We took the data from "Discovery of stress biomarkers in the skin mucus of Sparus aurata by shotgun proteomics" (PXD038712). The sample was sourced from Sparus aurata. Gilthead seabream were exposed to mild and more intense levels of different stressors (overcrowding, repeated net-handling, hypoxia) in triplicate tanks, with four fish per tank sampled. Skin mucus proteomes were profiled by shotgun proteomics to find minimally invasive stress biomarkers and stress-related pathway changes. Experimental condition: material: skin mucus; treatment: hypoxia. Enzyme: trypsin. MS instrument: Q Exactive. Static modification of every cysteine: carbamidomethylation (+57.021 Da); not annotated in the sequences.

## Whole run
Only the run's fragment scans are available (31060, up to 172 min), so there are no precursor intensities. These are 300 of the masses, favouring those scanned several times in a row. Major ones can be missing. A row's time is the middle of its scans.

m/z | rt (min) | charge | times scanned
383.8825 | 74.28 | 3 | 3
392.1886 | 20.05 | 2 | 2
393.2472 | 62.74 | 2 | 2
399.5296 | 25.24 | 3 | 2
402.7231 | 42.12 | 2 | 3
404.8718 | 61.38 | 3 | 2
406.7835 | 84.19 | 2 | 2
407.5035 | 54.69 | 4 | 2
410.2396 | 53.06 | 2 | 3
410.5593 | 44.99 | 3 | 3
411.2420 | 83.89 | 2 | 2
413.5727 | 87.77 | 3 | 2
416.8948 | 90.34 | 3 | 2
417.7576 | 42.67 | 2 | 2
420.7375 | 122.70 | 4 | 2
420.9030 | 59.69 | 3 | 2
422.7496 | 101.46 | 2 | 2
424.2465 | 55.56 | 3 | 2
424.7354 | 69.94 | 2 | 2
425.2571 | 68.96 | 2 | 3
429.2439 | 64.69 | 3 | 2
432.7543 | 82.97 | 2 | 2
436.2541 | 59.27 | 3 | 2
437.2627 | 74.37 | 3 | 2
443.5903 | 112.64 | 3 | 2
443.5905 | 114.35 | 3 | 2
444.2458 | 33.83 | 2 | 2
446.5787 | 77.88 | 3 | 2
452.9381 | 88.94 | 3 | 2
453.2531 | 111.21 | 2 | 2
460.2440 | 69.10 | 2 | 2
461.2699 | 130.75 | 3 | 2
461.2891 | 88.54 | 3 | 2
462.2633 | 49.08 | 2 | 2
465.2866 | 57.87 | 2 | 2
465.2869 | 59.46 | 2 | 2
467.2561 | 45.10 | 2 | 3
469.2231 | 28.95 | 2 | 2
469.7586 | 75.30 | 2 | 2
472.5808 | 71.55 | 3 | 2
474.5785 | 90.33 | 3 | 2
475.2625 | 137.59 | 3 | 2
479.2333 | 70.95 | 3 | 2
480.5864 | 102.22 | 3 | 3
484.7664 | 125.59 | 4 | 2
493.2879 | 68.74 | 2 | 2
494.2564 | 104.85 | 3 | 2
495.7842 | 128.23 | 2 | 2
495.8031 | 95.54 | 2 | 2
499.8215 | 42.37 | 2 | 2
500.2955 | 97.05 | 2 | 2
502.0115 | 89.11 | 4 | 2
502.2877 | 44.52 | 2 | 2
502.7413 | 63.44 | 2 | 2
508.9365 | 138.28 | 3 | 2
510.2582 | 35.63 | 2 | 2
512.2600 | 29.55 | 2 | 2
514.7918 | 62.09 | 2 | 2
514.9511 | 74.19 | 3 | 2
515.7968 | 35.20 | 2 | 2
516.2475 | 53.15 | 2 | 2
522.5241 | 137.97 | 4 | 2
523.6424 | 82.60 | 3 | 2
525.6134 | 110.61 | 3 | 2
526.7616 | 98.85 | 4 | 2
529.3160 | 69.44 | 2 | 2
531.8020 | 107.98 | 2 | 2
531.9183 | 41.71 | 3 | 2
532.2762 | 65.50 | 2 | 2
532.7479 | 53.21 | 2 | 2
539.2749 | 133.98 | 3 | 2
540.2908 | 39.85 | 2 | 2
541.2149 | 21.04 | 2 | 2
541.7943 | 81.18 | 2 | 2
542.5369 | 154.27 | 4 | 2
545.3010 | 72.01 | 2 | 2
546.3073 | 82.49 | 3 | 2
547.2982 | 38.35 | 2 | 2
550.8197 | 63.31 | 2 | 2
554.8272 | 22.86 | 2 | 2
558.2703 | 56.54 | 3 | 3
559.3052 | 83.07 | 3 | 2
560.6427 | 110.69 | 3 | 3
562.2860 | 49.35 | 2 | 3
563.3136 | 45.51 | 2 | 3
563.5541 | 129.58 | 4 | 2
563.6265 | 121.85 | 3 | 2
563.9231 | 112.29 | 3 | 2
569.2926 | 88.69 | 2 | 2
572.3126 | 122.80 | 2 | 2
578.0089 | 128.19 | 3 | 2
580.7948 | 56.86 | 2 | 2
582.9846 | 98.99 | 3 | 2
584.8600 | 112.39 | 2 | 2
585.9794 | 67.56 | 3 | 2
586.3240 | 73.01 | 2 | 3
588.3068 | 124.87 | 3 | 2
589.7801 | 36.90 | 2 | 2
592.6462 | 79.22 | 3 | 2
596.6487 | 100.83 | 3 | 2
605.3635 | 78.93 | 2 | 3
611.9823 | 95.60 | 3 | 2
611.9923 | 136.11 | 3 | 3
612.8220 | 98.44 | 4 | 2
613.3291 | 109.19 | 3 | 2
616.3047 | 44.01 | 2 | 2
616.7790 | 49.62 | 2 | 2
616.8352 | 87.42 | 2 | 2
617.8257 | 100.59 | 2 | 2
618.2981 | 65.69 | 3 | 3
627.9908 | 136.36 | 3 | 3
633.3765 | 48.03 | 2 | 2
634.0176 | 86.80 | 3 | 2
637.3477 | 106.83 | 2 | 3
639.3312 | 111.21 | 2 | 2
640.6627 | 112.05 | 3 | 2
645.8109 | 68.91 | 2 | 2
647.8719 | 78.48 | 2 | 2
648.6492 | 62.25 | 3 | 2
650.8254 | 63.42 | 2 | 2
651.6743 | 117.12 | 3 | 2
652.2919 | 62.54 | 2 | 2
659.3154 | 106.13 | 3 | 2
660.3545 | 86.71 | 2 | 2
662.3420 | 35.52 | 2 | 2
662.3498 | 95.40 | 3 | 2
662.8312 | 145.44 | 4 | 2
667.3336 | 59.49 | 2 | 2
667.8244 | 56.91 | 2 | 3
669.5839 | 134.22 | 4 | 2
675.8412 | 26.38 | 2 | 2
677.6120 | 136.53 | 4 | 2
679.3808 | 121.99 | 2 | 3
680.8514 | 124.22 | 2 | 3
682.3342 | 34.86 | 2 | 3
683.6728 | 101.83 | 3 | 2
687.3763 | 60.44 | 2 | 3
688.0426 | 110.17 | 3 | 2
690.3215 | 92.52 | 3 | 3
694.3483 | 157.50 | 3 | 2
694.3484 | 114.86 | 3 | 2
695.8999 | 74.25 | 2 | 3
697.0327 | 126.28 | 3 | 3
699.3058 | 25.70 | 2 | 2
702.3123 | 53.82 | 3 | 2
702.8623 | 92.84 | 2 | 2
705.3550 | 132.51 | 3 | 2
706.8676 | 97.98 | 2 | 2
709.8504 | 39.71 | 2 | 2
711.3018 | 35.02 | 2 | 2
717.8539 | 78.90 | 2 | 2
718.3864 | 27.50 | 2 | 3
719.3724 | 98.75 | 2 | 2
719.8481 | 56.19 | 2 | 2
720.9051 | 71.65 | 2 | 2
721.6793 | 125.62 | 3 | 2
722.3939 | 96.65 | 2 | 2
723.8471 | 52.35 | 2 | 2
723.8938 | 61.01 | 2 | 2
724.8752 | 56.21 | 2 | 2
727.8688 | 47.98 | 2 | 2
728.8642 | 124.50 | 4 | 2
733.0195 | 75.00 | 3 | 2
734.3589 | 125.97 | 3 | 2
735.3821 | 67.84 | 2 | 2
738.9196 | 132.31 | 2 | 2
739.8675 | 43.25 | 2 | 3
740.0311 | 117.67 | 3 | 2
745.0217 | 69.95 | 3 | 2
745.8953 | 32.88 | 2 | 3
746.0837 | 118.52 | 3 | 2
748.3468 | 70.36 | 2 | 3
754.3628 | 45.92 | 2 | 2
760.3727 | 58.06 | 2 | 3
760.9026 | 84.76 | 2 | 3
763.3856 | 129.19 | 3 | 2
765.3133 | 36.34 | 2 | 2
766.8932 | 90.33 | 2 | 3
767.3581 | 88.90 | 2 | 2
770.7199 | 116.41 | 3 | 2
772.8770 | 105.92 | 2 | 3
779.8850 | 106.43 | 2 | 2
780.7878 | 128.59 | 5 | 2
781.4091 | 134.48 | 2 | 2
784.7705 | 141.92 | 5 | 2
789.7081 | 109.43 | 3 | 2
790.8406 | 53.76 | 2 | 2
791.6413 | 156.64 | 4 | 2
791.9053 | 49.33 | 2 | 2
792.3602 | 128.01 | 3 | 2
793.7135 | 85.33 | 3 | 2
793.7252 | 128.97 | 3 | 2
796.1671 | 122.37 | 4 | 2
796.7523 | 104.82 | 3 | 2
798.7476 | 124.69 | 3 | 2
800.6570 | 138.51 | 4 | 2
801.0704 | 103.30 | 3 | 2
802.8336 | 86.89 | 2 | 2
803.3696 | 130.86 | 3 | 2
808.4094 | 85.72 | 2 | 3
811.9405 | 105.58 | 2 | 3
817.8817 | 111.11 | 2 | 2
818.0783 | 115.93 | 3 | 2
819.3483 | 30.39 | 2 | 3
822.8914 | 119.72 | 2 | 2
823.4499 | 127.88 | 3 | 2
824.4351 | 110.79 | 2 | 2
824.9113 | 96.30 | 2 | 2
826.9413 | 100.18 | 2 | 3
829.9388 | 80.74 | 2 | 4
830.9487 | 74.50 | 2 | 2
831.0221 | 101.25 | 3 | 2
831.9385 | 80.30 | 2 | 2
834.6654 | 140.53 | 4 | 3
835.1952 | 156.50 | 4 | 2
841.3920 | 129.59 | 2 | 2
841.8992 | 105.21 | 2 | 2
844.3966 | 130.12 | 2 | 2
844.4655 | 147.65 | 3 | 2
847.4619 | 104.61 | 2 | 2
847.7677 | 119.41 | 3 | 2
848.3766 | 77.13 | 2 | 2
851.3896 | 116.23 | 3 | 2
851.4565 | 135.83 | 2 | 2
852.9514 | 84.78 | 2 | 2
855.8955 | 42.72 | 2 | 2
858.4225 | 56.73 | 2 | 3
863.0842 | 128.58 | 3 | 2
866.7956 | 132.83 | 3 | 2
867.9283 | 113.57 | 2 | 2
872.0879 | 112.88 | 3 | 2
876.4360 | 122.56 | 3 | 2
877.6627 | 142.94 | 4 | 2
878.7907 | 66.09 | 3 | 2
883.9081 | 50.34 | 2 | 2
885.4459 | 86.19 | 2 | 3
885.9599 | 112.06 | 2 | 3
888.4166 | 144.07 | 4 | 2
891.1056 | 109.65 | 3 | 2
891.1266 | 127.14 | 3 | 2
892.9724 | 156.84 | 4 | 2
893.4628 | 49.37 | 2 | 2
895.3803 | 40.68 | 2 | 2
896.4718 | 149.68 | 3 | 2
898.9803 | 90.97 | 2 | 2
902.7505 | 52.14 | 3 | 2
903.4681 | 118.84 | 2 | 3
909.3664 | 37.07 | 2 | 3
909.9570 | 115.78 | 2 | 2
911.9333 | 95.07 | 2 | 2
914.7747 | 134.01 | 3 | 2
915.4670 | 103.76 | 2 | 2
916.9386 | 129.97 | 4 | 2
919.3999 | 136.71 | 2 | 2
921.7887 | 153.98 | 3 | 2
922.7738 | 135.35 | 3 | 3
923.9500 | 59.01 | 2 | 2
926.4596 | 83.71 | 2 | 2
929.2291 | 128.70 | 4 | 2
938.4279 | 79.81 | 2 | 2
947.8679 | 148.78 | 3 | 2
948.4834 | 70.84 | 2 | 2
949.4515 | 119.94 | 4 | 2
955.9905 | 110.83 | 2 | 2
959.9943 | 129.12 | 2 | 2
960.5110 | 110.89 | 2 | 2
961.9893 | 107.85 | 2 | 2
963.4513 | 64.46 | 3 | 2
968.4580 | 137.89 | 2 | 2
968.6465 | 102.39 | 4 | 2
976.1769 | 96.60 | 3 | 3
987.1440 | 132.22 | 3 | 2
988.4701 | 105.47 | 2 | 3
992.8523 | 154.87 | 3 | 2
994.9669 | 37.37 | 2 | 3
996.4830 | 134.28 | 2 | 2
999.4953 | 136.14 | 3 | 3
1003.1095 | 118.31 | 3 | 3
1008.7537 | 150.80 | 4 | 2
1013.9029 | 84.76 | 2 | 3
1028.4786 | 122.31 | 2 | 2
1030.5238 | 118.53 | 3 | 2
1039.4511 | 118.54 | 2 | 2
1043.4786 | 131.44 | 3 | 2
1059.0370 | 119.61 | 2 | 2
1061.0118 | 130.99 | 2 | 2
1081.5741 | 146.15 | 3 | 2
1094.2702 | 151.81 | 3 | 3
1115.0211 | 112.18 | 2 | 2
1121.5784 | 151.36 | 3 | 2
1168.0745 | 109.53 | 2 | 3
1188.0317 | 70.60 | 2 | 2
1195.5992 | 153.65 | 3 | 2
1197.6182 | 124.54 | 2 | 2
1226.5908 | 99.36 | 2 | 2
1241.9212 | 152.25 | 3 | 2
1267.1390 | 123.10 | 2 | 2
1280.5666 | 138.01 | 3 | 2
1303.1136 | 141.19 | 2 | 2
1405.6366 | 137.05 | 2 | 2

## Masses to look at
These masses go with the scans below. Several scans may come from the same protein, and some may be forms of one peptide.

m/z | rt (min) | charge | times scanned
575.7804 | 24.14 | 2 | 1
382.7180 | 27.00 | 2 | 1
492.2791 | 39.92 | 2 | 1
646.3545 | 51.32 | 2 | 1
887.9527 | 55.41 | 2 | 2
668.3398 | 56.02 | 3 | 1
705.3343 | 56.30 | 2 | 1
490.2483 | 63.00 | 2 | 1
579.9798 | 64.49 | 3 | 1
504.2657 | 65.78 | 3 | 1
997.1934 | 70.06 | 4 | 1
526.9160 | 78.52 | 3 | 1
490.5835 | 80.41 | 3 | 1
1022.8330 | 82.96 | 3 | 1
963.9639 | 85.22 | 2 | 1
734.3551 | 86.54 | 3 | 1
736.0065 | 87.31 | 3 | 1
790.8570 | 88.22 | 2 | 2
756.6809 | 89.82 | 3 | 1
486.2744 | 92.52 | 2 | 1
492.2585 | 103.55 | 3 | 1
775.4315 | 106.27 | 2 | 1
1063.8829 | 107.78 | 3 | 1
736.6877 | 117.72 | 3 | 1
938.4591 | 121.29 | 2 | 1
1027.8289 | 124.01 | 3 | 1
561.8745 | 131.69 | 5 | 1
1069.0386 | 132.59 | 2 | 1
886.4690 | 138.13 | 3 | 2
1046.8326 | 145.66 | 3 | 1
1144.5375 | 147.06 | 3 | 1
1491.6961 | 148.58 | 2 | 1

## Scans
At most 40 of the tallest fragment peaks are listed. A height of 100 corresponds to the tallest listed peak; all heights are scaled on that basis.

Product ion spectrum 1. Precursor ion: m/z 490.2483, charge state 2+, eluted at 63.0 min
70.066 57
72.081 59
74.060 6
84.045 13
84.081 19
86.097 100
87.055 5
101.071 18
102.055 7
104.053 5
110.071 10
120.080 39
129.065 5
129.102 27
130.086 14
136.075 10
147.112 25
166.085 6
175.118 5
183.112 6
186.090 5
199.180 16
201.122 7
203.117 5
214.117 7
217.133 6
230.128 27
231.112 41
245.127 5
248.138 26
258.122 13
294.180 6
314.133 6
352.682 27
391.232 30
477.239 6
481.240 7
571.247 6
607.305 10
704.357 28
Identified fragments: 147.112 y1, 294.180 y2, 391.232 y3, 607.305 y5, 704.357 y6, 352.682 y6^2, 129.102 y1-H2O, 130.086 y1-NH3, 258.122 b2-H2O, 571.247 b5-H2O, 101.071 a1, 248.138 a2, 481.240 p-H2O^2, 217.133 internal FP-CO, 245.127 internal FP, 314.133 internal PSE, 70.066 Imm-P, 84.045 Imm-E-H2O, 84.081 Imm-K-NH3, 102.055 Imm-E, 120.080 Imm-F
Top candidate: QFPSEPFK
P(correct): 99%
Not ruled out: nothing close

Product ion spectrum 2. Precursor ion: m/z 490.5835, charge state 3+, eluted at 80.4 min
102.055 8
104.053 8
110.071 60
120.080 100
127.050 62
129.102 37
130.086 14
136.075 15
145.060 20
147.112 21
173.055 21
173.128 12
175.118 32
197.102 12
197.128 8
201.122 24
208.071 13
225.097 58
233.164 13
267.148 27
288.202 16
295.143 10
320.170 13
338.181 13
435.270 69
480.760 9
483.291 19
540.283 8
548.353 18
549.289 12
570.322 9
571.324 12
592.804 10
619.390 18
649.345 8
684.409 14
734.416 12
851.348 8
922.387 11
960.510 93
Identified fragments: 175.118 y1, 288.202 y2, 435.270 y3, 548.353 y4, 619.390 y5, 734.416 y6, 960.510 y8, 480.760 y8^2, 549.289 y9^2, 592.804 y10^2, 649.345 y11^2, 173.055 b2, 851.348 b8, 922.387 b9, 540.283 y9-H2O^2, 145.060 a2, 173.128 internal IS-CO, 197.102 internal SH-CO, 201.122 internal IS, 225.097 internal SH, 320.170 internal ISH-H2O, 338.181 internal ISH, 102.055 Imm-E, 110.071 Imm-H, 120.080 Imm-F
Top candidate: GDISHPEDAIFIR
P(correct): 99%
Not ruled out: nothing close

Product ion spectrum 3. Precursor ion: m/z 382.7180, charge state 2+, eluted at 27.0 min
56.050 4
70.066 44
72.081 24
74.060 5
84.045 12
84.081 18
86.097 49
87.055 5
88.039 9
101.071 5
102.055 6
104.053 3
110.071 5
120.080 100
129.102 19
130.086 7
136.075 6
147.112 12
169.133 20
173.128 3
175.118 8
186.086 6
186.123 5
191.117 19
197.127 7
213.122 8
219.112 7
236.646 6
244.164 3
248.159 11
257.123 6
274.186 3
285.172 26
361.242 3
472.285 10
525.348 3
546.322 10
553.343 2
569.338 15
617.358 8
Identified fragments: 147.112 y1, 248.159 y2, 361.242 y3, 546.322 y5, 617.358 y6, 219.112 b2, 129.102 y1-H2O, 130.086 y1-NH3, 191.117 a2, 186.086 internal AN, 257.123 internal AAN, 74.060 Imm-T, 84.081 Imm-K-NH3, 86.097 Imm-L/I, 87.055 Imm-N, 120.080 Imm-F
Top candidate: FAANITK
P(correct): 99%
Not ruled out: nothing close

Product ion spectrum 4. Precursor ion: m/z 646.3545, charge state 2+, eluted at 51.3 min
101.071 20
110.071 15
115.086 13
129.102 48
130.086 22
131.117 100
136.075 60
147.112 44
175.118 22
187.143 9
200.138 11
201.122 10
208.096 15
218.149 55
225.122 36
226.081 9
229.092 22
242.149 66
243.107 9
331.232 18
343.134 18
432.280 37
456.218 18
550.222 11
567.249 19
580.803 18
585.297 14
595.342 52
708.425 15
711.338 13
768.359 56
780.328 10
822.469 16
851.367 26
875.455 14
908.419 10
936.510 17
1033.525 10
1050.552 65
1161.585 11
Identified fragments: 147.112 y1, 218.149 y2, 331.232 y3, 432.280 y4, 595.342 y5, 708.425 y6, 822.469 y7, 936.510 y8, 1050.552 y9, 242.149 b2, 129.102 y1-H2O, 130.086 y1-NH3, 200.138 y2-H2O, 201.122 y2-NH3, 1033.525 y9-NH3, 1161.585 y10-NH3, 580.803 y10-H2O^2, 225.122 b2-NH3, 567.249 b5-NH3, 229.092 internal NN, 243.107 internal QN, 343.134 internal NNN, 456.218 internal NNNI, 101.071 Imm-Q, 136.075 Imm-Y
Top candidate: LQNNNIYTIAK
P(correct): 99%
Not ruled out: nothing close

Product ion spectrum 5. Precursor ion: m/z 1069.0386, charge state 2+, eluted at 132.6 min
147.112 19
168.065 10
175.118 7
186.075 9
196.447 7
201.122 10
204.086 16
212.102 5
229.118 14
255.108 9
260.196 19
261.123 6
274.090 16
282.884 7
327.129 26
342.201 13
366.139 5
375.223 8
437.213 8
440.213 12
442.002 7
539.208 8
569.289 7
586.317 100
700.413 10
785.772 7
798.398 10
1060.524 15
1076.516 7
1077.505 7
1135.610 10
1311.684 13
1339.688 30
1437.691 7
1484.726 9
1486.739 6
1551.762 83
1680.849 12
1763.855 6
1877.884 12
Identified fragments: 147.112 y1, 260.196 y2, 375.223 y3, 586.317 y5, 798.398 y7, 261.123 b2, 700.413 b6, 1339.688 b11, 1551.762 b13, 1877.884 b16, 569.289 y5-NH3, 1311.684 a11, 1060.524 p-NH3^2, 201.122 internal DL-CO, 212.102 internal PN, 229.118 internal DL, 327.129 internal DPN, 440.213 internal PNDL, 539.208 internal PDPND
Top candidate: YPLAVRPFYTMPDPNDLK
P(correct): 90%
Not ruled out: nothing close

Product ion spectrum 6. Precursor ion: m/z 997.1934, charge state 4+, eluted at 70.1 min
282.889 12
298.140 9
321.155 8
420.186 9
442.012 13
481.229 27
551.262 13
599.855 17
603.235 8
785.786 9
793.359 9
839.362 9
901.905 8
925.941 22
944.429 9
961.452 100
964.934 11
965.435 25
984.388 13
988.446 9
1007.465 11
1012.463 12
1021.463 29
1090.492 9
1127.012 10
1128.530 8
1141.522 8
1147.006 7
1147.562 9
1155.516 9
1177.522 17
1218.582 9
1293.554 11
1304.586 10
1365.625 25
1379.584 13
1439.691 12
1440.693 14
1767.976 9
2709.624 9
Identified fragments: 551.262 y4, 793.359 y6, 961.452 y8, 481.229 y8^2, 1090.492 y9, 1177.522 y10, 1379.584 y12, 603.235 b6, 1128.530 b11, 1021.463 b19^2, 1127.012 b21^2, 1155.516 b22^2, 944.429 y8-NH3, 1012.463 b19-H2O^2, 1147.006 b22-NH3^2, 298.140 internal PAE
Top candidate: TGNDQSPGDKKPETETDQLPNGPAESDSEPANQMSWK
P(correct): 90%
Not ruled out: nothing close

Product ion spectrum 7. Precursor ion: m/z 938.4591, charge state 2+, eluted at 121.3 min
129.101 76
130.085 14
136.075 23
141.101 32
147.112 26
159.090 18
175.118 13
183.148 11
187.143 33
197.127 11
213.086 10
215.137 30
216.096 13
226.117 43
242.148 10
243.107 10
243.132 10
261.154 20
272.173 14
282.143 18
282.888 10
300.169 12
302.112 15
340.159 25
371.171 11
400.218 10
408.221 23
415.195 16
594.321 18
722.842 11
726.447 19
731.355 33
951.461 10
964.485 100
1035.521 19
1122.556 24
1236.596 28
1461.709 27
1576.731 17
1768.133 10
Identified fragments: 147.112 y1, 261.154 y2, 408.221 y3, 594.321 y5, 964.485 y8, 1035.521 y9, 1122.556 y10, 1236.596 y11, 1461.709 y13, 731.355 y13^2, 1576.731 y14, 300.169 b2, 415.195 b3, 129.101 y1-H2O, 130.085 y1-NH3, 722.842 y13-NH3^2, 272.173 a2, 213.086 internal DP, 226.117 internal PQ, 243.107 internal QN, 302.112 internal WD, 340.159 internal PQN, 371.171 internal PCL, 159.090 Imm-W
Top candidate: IWDPQNSAPCLSVFNK
P(correct): 99%
Not ruled out: nothing close

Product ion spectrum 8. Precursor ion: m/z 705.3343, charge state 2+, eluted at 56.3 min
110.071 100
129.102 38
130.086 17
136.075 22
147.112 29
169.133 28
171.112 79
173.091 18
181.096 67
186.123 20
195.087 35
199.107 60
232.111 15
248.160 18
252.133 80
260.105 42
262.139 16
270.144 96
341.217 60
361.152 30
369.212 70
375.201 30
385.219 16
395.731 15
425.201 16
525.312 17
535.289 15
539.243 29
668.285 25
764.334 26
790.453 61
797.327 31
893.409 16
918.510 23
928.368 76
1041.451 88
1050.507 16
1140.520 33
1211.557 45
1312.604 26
Identified fragments: 147.112 y1, 262.139 y2, 425.201 y3, 539.243 y4, 668.285 y5, 797.327 y6, 928.368 y7, 1041.451 y8, 1140.520 y9, 1211.557 y10, 1312.604 y11, 199.107 b2, 270.144 b3, 369.212 b4, 129.102 y1-H2O, 130.086 y1-NH3, 181.096 b2-H2O, 252.133 b3-H2O, 171.112 a2, 341.217 a4, 173.091 internal TA, 136.075 Imm-Y
Top candidate: PTAVIMEENYDK
P(correct): 99%
Not ruled out: nothing close

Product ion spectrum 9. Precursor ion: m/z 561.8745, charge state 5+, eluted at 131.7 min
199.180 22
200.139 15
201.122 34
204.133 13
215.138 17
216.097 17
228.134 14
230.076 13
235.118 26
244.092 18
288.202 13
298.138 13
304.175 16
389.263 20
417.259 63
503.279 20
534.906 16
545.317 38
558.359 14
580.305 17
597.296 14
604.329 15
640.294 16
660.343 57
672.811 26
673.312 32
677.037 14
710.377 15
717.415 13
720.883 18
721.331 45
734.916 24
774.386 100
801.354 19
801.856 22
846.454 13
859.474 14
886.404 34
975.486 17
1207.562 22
Identified fragments: 503.279 y4, 1207.562 y10, 672.811 y11^2, 721.331 y12^2, 801.354 y13^2, 886.404 y15^2, 640.294 y16^3, 304.175 b2, 417.259 b3, 545.317 b4, 660.343 b5, 774.386 b6, 389.263 a3, 200.139 internal NI-CO, 216.097 internal QD-CO, 228.134 internal NI, 230.076 internal DN, 235.118 internal PH, 244.092 internal QD, 673.312 y11^2 iso1, 801.856 y13^2 iso1
Top candidate: RFIQDNIFGICPHMTDDNKDQLK
P(correct): 99%
Not ruled out: nothing close

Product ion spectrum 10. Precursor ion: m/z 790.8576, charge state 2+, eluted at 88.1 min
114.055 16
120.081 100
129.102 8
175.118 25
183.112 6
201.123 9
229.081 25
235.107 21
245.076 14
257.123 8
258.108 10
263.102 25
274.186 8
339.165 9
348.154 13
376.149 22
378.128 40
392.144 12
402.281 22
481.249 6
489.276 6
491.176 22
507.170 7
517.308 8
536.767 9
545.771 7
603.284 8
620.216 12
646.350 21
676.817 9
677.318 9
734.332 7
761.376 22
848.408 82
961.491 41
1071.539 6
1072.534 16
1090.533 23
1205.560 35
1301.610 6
Identified fragments: 175.118 y1, 274.186 y2, 402.281 y3, 517.308 y4, 646.350 y5, 761.376 y6, 848.408 y7, 961.491 y8, 481.249 y8^2, 1090.533 y9, 545.771 y9^2, 1205.560 y10, 603.284 y10^2, 676.817 y11^2, 734.332 y12^2, 114.055 b1, 229.081 b2, 376.149 b3, 491.176 b4, 620.216 b5, 536.767 y9-H2O^2, 348.154 a3, 183.112 internal LS-H2O, 201.123 internal LS, 235.107 internal DF-CO, 245.076 internal DE, 263.102 internal DF, 378.128 internal DFD, 392.144 internal FDE, 507.170 internal DFDE, 120.081 Imm-F, 677.318 y11^2 iso1
Top candidate: (+42.01)-ADFDELSDEDKVR
P(correct): 99%
Not ruled out: nothing close

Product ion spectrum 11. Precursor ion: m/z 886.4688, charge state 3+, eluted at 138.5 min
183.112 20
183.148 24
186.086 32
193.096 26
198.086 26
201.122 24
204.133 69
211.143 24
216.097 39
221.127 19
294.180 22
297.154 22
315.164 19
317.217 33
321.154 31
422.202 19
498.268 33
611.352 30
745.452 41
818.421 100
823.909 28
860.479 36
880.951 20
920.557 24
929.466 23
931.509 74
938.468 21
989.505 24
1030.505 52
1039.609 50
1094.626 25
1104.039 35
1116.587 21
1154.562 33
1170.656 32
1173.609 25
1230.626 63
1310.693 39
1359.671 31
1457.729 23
Identified fragments: 204.133 y2, 317.217 y3, 818.421 y8, 931.509 y9, 1116.587 y11, 1173.609 y12, 1230.626 y13, 1359.671 y14, 1039.609 b10, 1170.656 b11
Top candidate: KLPLTSLSQAMQEGGGQLGDESLIGK
P(correct): 90%
Not ruled out: nothing close

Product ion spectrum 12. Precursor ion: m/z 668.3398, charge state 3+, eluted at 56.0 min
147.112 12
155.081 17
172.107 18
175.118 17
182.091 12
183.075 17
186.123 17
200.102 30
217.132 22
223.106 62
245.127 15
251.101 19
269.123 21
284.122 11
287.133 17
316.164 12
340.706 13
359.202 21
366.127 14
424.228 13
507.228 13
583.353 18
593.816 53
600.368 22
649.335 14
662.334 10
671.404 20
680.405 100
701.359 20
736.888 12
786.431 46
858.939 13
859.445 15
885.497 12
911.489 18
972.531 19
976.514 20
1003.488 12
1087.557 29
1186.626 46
Identified fragments: 175.118 y1, 583.353 y5, 680.405 y6, 340.706 y6^2, 1186.626 y11, 593.816 y11^2, 701.359 y13^2, 858.939 y16^2, 200.102 b2, 287.133 b3, 649.335 y12-NH3^2, 182.091 b2-H2O, 183.075 b2-NH3, 269.123 b3-H2O, 172.107 a2, 662.334 p-H2O^3, 155.081 internal PG, 217.132 internal PF-CO, 245.127 internal PF, 316.164 internal PFA, 507.228 internal PGNTH, 859.445 y16^2 iso1
Top candidate: QASPFASQPGNTHPPITPR
P(correct): 90%
Not ruled out: nothing close
Apparently also in the isolation window: SYDSVDAPATALK (2+, m/z 669.33): 147.112 y1, 251.101 b2, 366.127 b3, 600.368 y6, 671.404 y7, 786.431 y8, 885.497 y9, 972.531 y10, 1087.557 y11

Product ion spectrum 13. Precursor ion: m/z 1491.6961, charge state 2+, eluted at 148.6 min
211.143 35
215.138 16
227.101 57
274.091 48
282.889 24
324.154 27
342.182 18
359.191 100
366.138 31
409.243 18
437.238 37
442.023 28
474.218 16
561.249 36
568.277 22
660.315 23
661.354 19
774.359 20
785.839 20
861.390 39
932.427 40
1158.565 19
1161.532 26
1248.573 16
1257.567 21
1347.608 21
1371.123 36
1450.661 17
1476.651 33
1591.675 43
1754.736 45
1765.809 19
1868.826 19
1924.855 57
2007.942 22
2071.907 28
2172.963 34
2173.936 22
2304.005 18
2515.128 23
Identified fragments: 359.191 y3, 474.218 y4, 561.249 y5, 660.315 y6, 774.359 y7, 861.390 y8, 932.427 y9, 1161.532 y11, 1347.608 y12, 1476.651 y13, 1591.675 y14, 1754.736 y15, 1924.855 y17, 2071.907 y18, 2172.963 y19, 2304.005 y20, 1257.567 y22^2, 1248.573 y22-H2O^2, 661.354 b6-H2O, 215.138 a2, 211.143 internal LP, 227.101 internal PE, 324.154 internal PEP, 342.182 internal PLM, 437.238 internal LPEP, 568.277 internal PEPLM
Top candidate: ELPEPLMTFGLYDEWTQASNVSDPDK
P(correct): 99%
Not ruled out: nothing close

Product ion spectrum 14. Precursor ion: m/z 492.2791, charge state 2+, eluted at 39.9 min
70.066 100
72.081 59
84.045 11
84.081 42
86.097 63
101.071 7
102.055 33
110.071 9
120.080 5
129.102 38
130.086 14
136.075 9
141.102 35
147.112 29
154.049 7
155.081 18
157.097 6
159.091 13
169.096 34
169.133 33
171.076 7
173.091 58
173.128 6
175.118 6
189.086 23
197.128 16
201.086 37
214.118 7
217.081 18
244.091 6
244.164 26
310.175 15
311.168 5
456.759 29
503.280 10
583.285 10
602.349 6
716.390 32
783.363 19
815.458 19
Identified fragments: 147.112 y1, 503.280 y4, 602.349 y5, 716.390 y6, 815.458 y7, 456.759 y8^2, 169.096 b2, 129.102 y1-H2O, 130.086 y1-NH3, 141.102 a2, 169.133 internal PV-CO, 197.128 internal PV, 214.118 internal VN, 244.091 internal DQ, 311.168 internal PVN, 70.066 Imm-P, 72.081 Imm-V, 84.045 Imm-Q-NH3, 84.081 Imm-K-NH3, 86.097 Imm-L/I, 101.071 Imm-Q
Top candidate: APVNVDQLK
P(correct): 99%
Not ruled out: nothing close

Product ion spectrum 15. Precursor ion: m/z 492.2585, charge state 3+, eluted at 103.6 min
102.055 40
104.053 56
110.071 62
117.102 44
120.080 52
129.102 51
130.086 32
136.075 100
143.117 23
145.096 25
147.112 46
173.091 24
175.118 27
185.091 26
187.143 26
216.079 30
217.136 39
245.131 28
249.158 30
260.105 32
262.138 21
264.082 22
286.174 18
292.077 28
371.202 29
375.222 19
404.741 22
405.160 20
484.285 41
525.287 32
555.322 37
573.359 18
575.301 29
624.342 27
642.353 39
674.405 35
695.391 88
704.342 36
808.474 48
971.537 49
Identified fragments: 175.118 y1, 525.287 y4, 695.391 y6, 808.474 y7, 404.741 y7^2, 971.537 y8, 260.105 b2, 371.202 y3-NH3, 405.160 internal CML, 104.053 Imm-M, 110.071 Imm-H, 136.075 Imm-Y
Top candidate: VCMLYLGLHNVR
P(correct): 99%
Not ruled out: nothing close
Apparently also in the isolation window: RDVLASMEAELDK (3+, m/z 492.92): 147.112 y1, 262.138 y2, 375.222 y3, 484.285 b4, 555.322 b5, 575.301 y5, 642.353 b6, 704.342 y6

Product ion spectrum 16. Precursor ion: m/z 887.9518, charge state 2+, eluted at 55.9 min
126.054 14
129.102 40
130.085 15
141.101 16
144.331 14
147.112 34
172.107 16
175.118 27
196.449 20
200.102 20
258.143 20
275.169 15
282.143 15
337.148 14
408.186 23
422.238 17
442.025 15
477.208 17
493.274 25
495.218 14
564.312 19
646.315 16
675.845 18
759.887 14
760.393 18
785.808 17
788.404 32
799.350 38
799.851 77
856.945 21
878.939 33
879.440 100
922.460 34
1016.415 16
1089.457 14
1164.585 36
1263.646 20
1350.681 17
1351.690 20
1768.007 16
Identified fragments: 147.112 y1, 275.169 y2, 422.238 y3, 493.274 y4, 564.312 y5, 922.460 y8, 1164.585 y10, 1263.646 y11, 1350.681 y12, 675.845 y12^2, 759.887 y14^2, 788.404 y15^2, 200.102 b2, 129.102 y1-H2O, 130.085 y1-NH3, 258.143 y2-NH3, 337.148 b4-NH3, 408.186 b5-NH3, 495.218 b6-NH3, 172.107 a2, 878.939 p-H2O^2, 879.440 p-NH3^2, 760.393 y14^2 iso1, 1351.690 y12 iso1
Top candidate: QAGPASVELKDDAAFQK
P(correct): 99%
Not ruled out: nothing close

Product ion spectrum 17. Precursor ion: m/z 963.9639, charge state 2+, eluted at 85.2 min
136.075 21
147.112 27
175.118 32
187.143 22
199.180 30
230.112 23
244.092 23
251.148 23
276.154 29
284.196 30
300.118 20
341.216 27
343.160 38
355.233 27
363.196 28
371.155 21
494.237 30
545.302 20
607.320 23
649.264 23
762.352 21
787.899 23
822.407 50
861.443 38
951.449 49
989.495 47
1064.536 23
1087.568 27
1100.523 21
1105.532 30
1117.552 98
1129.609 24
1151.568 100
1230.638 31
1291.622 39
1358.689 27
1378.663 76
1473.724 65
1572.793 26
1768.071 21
Identified fragments: 147.112 y1, 276.154 y2, 649.264 y5, 762.352 y6, 1105.532 y9, 1291.622 y11, 1378.663 y12
Top candidate: FGMNVSSVSQKIEEDEK
P(correct): 90%
Not ruled out: nothing close

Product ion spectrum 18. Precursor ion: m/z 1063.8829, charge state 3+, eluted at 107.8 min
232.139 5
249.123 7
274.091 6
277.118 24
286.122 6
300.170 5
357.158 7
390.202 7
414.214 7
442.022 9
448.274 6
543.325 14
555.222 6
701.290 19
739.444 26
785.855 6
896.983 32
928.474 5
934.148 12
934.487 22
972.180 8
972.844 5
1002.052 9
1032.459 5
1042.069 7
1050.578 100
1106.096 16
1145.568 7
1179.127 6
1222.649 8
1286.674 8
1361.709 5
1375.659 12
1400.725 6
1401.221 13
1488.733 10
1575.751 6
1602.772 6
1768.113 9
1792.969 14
Identified fragments: 232.139 y2, 543.325 y5, 739.444 y7, 1792.969 y16, 896.983 y16^2, 1002.052 y18^2, 1050.578 y19^2, 1179.127 y21^2, 1222.649 y22^2, 1286.674 y24^2, 1400.725 y26^2, 934.148 y26^3, 277.118 b2, 390.202 b3, 1042.069 y19-NH3^2, 1106.096 y20-NH3^2, 249.123 a2, 286.122 internal PMG, 357.158 internal PMGA, 934.487 y26^3 iso1, 1401.221 y26^2 iso1
Top candidate: FELPMGASEQPPLPQQTQNQTKPVPTIGR
P(correct): 90%
Not ruled out: nothing close

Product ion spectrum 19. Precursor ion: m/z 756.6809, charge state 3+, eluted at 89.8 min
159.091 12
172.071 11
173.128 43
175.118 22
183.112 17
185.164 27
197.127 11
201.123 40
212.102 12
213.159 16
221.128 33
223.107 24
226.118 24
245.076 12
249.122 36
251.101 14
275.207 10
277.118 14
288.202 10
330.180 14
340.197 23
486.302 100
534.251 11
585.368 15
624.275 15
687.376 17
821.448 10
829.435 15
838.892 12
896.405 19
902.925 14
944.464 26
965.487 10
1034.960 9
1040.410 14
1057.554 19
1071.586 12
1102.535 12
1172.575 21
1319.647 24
Identified fragments: 275.207 y2, 486.302 y4, 585.368 y5, 829.435 y7, 944.464 y8, 1057.554 y9, 1172.575 y10, 1319.647 y11, 838.892 y15^2, 896.405 y16^2, 201.123 b2, 183.112 b2-H2O, 330.180 b3-H2O, 173.128 a2, 172.071 internal GN, 197.127 internal VP, 212.102 internal PN, 221.128 internal TF-CO, 245.076 internal ED, 249.122 internal TF, 277.118 internal FE, 340.197 internal PNK
Top candidate: VTFEDGNGEFDLDDEVPNKK
P(correct): 99%
Not ruled out: nothing close

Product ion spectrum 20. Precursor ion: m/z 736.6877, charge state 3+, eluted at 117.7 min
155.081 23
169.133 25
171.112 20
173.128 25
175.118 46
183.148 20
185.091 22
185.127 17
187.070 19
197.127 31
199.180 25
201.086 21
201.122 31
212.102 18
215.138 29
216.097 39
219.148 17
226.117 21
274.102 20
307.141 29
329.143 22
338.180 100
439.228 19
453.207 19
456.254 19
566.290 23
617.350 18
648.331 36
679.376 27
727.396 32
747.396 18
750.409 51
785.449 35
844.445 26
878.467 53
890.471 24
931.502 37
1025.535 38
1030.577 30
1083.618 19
Identified fragments: 307.141 y2, 648.331 y5, 890.471 y7, 187.070 b2, 274.102 b3
Top candidate: ADSLKDEMDEALNKVEICK
P(correct): 90%
Not ruled out: nothing close

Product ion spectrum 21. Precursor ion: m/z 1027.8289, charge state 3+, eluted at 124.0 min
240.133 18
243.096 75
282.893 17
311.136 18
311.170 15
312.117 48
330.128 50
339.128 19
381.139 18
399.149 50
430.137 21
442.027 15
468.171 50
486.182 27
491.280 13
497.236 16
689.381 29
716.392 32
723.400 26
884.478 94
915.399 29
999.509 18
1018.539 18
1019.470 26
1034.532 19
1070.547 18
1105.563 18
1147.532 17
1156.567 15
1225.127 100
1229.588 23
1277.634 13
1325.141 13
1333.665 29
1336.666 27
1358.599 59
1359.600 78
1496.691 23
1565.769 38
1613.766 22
Identified fragments: 491.280 y5, 716.392 y8, 884.478 y10, 999.509 y11, 1613.766 y16, 1034.532 y20^2, 1105.563 y22^2, 1225.127 y25^2, 243.096 b2, 330.128 b3, 312.117 b3-H2O, 399.149 b4-H2O, 486.182 b5-H2O, 240.133 internal PAA, 311.170 internal PAAA, 497.236 internal PAAAAD
Top candidate: (+42.01)-AESSSEPAAAADLLIEQNKDDPAGPAGSISK
P(correct): 90%
Not ruled out: nothing close

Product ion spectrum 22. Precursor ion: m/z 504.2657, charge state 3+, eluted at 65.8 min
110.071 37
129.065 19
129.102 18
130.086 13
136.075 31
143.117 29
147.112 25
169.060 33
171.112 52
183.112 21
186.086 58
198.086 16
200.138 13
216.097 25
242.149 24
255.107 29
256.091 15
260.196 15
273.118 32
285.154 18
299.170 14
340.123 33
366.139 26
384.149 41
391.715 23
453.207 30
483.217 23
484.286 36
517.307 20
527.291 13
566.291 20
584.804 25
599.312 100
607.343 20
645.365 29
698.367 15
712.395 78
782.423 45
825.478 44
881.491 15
Identified fragments: 147.112 y1, 260.196 y2, 484.286 y4, 599.312 y5, 712.395 y6, 825.478 y7, 129.102 y1-H2O, 130.086 y1-NH3, 169.060 b2-H2O, 256.091 b3-H2O, 384.149 b4-H2O, 483.217 b5-H2O, 255.107 internal GSQ-H2O, 273.118 internal GSQ, 285.154 internal QVG, 299.170 internal GQL, 340.123 internal DSH, 453.207 internal IDSH, 110.071 Imm-H
Top candidate: EGSQVGQLIDSHIK
P(correct): 90%
Not ruled out: nothing close
Apparently also in the isolation window: LGAVDATVHQVVSGR (3+, m/z 503.61): 171.112 b2, 242.149 b3, 517.307 y5, 645.365 y6, 782.423 y7, 881.491 y8

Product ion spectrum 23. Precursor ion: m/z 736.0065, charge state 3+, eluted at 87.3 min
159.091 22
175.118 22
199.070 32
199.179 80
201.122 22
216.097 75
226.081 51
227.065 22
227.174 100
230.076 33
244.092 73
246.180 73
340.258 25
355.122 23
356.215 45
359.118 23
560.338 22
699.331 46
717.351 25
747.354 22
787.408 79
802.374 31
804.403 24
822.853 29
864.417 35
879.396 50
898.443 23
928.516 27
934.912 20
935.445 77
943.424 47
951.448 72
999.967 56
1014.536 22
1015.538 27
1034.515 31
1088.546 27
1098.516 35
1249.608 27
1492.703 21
Identified fragments: 246.180 y2, 560.338 y5, 804.403 y7, 935.445 y8, 1034.515 y9, 1249.608 y11, 1492.703 y13, 244.092 b2, 359.118 b3, 802.374 y14-NH3^2, 226.081 b2-H2O, 227.065 b2-NH3, 216.097 a2, 159.091 Imm-W
Top candidate: NEDNLQGWNTVMEDKADVK
P(correct): 99%
Not ruled out: nothing close

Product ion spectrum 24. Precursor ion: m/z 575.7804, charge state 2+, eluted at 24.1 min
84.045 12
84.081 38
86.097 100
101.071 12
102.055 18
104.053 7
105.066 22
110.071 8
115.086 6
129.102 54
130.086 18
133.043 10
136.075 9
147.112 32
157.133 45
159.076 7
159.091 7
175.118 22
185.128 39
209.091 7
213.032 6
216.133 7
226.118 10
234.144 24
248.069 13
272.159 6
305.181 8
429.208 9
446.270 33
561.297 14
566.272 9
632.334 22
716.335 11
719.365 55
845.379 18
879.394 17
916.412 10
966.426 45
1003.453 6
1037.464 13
Identified fragments: 175.118 y1, 446.270 y4, 561.297 y5, 632.334 y6, 719.365 y7, 879.394 y8, 966.426 y9, 1037.464 y10, 185.128 b2, 272.159 b3, 157.133 a2, 159.076 internal AS, 248.069 internal SC, 86.097 Imm-L/I, 133.043 Imm-C(cam)
Top candidate: LASCSADGTIR
P(correct): 99%
Not ruled out: nothing close

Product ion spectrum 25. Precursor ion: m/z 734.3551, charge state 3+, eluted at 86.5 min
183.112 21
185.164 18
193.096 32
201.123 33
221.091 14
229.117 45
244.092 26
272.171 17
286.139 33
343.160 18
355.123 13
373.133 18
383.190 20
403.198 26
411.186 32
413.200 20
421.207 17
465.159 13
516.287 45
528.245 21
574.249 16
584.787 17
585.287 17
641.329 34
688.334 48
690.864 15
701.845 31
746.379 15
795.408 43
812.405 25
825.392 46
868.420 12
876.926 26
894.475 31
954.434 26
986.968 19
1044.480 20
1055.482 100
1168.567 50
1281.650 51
Identified fragments: 516.287 y5, 688.334 y7, 825.392 y8, 413.200 y8^2, 954.434 y9, 1055.482 y10, 528.245 y10^2, 1168.567 y11, 584.787 y11^2, 1281.650 y12, 641.329 y12^2, 690.864 y13^2, 812.405 y15^2, 876.926 y16^2, 986.968 y18^2, 1044.480 y19^2, 229.117 b2, 286.139 b3, 746.379 y14-NH3^2, 868.420 y16-NH3^2, 201.123 a2, 193.096 internal GY-CO, 221.091 internal GY, 244.092 internal DQ, 343.160 internal DQV, 355.123 internal EDQ-H2O, 373.133 internal EDQ, 465.159 internal DGYE, 585.287 y11^2 iso1
Top candidate: IDGYEDQVLITEHGDLGNGR
P(correct): 99%
Not ruled out: nothing close

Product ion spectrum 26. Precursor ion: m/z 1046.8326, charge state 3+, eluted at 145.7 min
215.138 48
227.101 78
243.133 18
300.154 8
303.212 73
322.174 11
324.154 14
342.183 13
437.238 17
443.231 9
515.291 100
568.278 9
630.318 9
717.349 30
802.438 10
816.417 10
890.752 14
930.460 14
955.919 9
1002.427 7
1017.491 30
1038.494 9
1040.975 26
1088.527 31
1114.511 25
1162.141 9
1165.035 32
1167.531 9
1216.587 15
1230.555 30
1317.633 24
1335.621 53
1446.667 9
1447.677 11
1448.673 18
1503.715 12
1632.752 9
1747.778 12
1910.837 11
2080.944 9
Relative to scan 13, the neutral mass is about 156.10 Da heavier. Shifted by that mass: scan 13's y3 to 515.291 (y4 here), y4 to 630.318 (y5 here), y5 to 717.349 (y6 here), y6 to 816.417 (y7 here), y7 to 930.460 (y8 here).
Identified fragments: 303.212 y2, 515.291 y4, 630.318 y5, 717.349 y6, 816.417 y7, 930.460 y8, 1017.491 y9, 1088.527 y10, 1216.587 y11, 1317.633 y12, 1503.715 y13, 1632.752 y14, 1747.778 y15, 1910.837 y16, 955.919 y16^2, 2080.944 y18, 1040.975 y18^2, 1114.511 y19^2, 1165.035 y20^2, 1230.555 y21^2, 1335.621 y23^2, 1448.673 y25^2, 243.133 b2, 322.174 b3-H2O, 215.138 a2, 227.101 internal PE, 324.154 internal PEP, 342.183 internal PLM, 437.238 internal LPEP, 443.231 internal PLMT, 568.278 internal PEPLM
Top candidate: ELPEPLMTFGLYDEWTQASNVSDPDKR
P(correct): 99%
Not ruled out: nothing close

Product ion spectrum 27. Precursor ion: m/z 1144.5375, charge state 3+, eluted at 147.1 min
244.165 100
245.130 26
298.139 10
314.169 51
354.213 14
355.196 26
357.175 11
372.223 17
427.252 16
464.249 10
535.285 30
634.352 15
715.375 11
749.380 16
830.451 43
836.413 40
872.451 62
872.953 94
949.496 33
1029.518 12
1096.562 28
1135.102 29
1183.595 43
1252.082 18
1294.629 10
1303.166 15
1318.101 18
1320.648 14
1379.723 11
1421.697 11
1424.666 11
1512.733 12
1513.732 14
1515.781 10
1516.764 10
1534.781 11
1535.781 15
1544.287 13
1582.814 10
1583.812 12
Identified fragments: 244.165 y2, 372.223 y3, 535.285 y4, 634.352 y5, 749.380 y6, 836.413 y7, 949.496 y8, 1096.562 y9, 1183.595 y10, 1512.733 y13, 314.169 b3, 427.252 b4, 354.213 y3-H2O, 355.196 y3-NH3, 1294.629 y11-NH3, 357.175 internal LEN, 1513.732 y13 iso1
Top candidate: DVVLENTNSLLDFTDENSNQSFLSDVYQPK
P(correct): 90%
Not ruled out: nothing close

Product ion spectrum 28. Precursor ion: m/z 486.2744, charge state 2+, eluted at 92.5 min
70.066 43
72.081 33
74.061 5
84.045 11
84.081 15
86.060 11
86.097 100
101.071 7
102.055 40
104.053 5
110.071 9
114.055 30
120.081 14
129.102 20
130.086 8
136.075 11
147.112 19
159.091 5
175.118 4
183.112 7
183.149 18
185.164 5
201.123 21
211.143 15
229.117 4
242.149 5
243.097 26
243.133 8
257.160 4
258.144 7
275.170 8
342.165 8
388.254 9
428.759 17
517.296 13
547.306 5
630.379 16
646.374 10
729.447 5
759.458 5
Identified fragments: 147.112 y1, 275.170 y2, 388.254 y3, 517.296 y4, 630.379 y5, 729.447 y6, 114.055 b1, 243.097 b2, 342.165 b3, 129.102 y1-H2O, 130.086 y1-NH3, 257.160 y2-H2O, 258.144 y2-NH3, 86.060 a1, 201.123 internal EV-CO, 229.117 internal EV, 242.149 internal LQ, 243.133 internal IE, 72.081 Imm-V, 84.045 Imm-E-H2O, 84.081 Imm-K-NH3, 86.097 Imm-L/I, 101.071 Imm-Q, 102.055 Imm-E
Top candidate: (+42.01)-AEVIELQK
P(correct): 99%
Not ruled out: nothing close

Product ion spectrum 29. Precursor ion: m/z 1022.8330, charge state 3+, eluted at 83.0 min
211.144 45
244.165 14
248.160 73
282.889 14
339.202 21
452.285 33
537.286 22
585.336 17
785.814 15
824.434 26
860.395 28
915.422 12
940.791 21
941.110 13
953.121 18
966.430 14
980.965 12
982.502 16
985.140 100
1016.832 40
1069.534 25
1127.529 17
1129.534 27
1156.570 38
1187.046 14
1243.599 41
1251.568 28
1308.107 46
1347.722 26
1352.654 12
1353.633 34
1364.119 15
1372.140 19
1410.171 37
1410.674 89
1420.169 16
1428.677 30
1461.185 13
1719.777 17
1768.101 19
Identified fragments: 248.160 y2, 1719.777 y16, 860.395 y16^2, 966.430 y18^2, 1129.534 y21^2, 1187.046 y22^2, 1251.568 y23^2, 1308.107 y24^2, 1372.140 y25^2, 1428.677 y26^2, 985.140 y27^3, 211.144 b2, 452.285 b4, 1347.722 b12, 1352.654 b25^2, 1410.171 b26^2, 1420.169 y26-NH3^2, 980.965 b18-NH3^2, 1016.832 p-H2O^3, 339.202 internal PLQ, 1410.674 b26^2 iso1
Top candidate: LPLQLEDAVRPDGEGEEEGRATVNQDTK
P(correct): 90%
Not ruled out: nothing close

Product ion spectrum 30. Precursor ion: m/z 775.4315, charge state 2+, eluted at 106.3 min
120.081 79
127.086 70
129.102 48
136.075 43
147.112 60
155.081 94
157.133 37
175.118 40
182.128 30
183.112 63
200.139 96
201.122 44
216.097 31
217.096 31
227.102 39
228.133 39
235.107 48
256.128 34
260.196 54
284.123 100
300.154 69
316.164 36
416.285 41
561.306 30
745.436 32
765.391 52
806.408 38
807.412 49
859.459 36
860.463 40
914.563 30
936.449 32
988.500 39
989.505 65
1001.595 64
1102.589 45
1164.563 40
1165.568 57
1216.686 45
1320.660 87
Identified fragments: 147.112 y1, 260.196 y2, 416.285 y4, 914.563 y9, 1001.595 y10, 1216.686 y12, 235.107 b2, 129.102 y1-H2O, 217.096 b2-H2O, 316.164 b3-H2O, 120.081 Imm-F
Top candidate: FSVSQSTAQVVGVLK
P(correct): 99%
Not ruled out: nothing close

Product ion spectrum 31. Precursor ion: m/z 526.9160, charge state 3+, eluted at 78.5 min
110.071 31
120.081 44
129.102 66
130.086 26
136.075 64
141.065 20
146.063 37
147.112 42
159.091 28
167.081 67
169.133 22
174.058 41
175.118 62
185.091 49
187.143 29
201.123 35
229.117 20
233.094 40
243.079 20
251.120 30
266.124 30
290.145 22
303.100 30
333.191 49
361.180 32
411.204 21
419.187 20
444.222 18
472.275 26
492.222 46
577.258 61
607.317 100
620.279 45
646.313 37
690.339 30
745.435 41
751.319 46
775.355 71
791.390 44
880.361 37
Identified fragments: 147.112 y1, 129.102 y1-H2O, 130.086 y1-NH3
Top candidate: ADSLKDEMDEALNK
P(correct): 60%
Not ruled out: nothing close
Apparently also in the isolation window: HQLIDPVENLEDR (3+, m/z 526.60): 175.118 y1, 266.124 b2, 290.145 y2, 419.187 y3, 607.317 b5, 646.313 y5, 775.355 y6

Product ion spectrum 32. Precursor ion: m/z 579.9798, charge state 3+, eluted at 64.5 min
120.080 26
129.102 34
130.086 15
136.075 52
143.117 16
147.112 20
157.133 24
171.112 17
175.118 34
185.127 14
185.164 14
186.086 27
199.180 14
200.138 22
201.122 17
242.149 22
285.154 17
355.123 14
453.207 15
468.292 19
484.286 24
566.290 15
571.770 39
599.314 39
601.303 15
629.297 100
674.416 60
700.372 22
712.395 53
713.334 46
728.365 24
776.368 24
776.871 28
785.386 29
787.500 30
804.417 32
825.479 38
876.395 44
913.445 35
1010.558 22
Against scan 22, the neutral mass is about 227.14 Da heavier. Recurring here: that scan's y1, y4, y5, y6 and y7.
Identified fragments: 147.112 y1, 484.286 y4, 599.314 y5, 712.395 y6, 825.479 y7, 1010.558 y9, 629.297 b6, 728.365 b7, 785.386 b8, 913.445 b9, 129.102 y1-H2O, 130.086 y1-NH3, 601.303 a6, 700.372 a7, 285.154 internal QVG, 453.207 internal IDSH
Top candidate: AREGSQVGQLIDSHIK
P(correct): 99%
Not ruled out: nothing close

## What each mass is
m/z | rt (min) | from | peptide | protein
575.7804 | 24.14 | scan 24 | LASCSADGTIR | STRN4
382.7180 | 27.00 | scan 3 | FAANITK | DARS1
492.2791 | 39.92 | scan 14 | APVNVDQLK | sarnp
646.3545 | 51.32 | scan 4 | LQNNNIYTIAK | AP2B1
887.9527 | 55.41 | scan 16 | QAGPASVELKDDAAFQK | PDIA3
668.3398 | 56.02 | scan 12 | QASPFASQPGNTHPPITPR | arhgap17b
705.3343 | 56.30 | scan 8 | PTAVIMEENYDK | cops8
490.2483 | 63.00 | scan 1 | QFPSEPFK | DARS1
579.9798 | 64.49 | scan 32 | AREGSQVGQLIDSHIK | CMPK1
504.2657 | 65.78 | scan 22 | EGSQVGQLIDSHIK | CMPK1
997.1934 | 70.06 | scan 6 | TGNDQSPGDKKPETETDQLPNGPAESDSEPANQMSWK | STRN4
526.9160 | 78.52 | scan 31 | ADSLKDEMDEALNK (uncertain) | arhgap17b, if the peptide is right
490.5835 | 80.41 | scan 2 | GDISHPEDAIFIR | BUB3
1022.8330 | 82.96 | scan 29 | LPLQLEDAVRPDGEGEEEGRATVNQDTK | DARS1
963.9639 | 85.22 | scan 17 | FGMNVSSVSQKIEEDEK | sarnp
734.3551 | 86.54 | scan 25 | IDGYEDQVLITEHGDLGNGR | capza1a
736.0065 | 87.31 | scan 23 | NEDNLQGWNTVMEDKADVK | CMPK1
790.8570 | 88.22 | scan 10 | (+42.01)-ADFDELSDEDKVR | capza1a
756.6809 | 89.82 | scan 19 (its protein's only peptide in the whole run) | VTFEDGNGEFDLDDEVPNKK | cd2bp2 (rests on one peptide)
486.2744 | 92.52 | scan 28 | (+42.01)-AEVIELQK | sarnp
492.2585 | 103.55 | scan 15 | VCMLYLGLHNVR | DARS1
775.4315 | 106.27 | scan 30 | FSVSQSTAQVVGVLK | capza1a
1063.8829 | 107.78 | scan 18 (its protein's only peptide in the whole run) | FELPMGASEQPPLPQQTQNQTKPVPTIGR | CPSF4 (rests on one peptide)
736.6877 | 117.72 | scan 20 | ADSLKDEMDEALNKVEICK | arhgap17b
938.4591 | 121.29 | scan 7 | IWDPQNSAPCLSVFNK | STRN4
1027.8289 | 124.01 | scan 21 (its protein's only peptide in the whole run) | (+42.01)-AESSSEPAAAADLLIEQNKDDPAGPAGSISK | MINDY1 (rests on one peptide)
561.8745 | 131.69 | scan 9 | RFIQDNIFGICPHMTDDNKDQLK | PDIA3
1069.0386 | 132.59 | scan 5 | YPLAVRPFYTMPDPNDLK | DARS1
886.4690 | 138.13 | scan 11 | KLPLTSLSQAMQEGGGQLGDESLIGK | arhgap17b
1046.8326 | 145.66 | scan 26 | ELPEPLMTFGLYDEWTQASNVSDPDKR | arhgap17b
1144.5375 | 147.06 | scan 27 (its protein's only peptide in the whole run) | DVVLENTNSLLDFTDENSNQSFLSDVYQPK | BCL7B (rests on one peptide)
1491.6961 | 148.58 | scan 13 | ELPEPLMTFGLYDEWTQASNVSDPDK | arhgap17b

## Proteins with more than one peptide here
- Scans 1, 3, 5, 15 and 29: 5 peptides of Aspartate--tRNA ligase, cytoplasmic (DARS1, A0A671XKG4). These scans cover residues 134-140, 182-209, 361-368, 424-441 and 506-517 of its 531 residues.
- Scans 6, 7 and 24: 3 peptides of Striatin 4 (STRN4, A0A671W213). These scans cover residues 150-186 and 597-623 of its 790 residues.
- Scans 9 and 16: 2 peptides of Protein disulfide-isomerase (PDIA3, A0A671XUZ4). These scans cover residues 124-140 and 227-249 of its 504 residues.
- Scans 10, 25 and 30: 3 peptides of F-actin-capping protein subunit alpha (capza1a, A0A671TI53). These scans cover residues 2-14, 66-85 and 178-192 of its 285 residues.
- Scans 11, 12, 13, 20 and 26: 5 peptides of Rho GTPase-activating protein 17 (arhgap17b, A0A671YHQ2). These scans cover residues 68-93, 171-189, 328-354 and 634-652 of its 810 residues. Scan 31 may belong here too.
- Scans 14, 17 and 28: 3 peptides of SAP domain containing ribonucleoprotein (sarnp, A0A671UZE3). These scans cover residues 2-9, 145-153 and 159-175 of its 214 residues.
- Scans 22, 23 and 32: 3 peptides of UMP-CMP kinase (CMPK1, A0A671WXY1). These scans cover residues 66-81 and 120-138 of its 219 residues.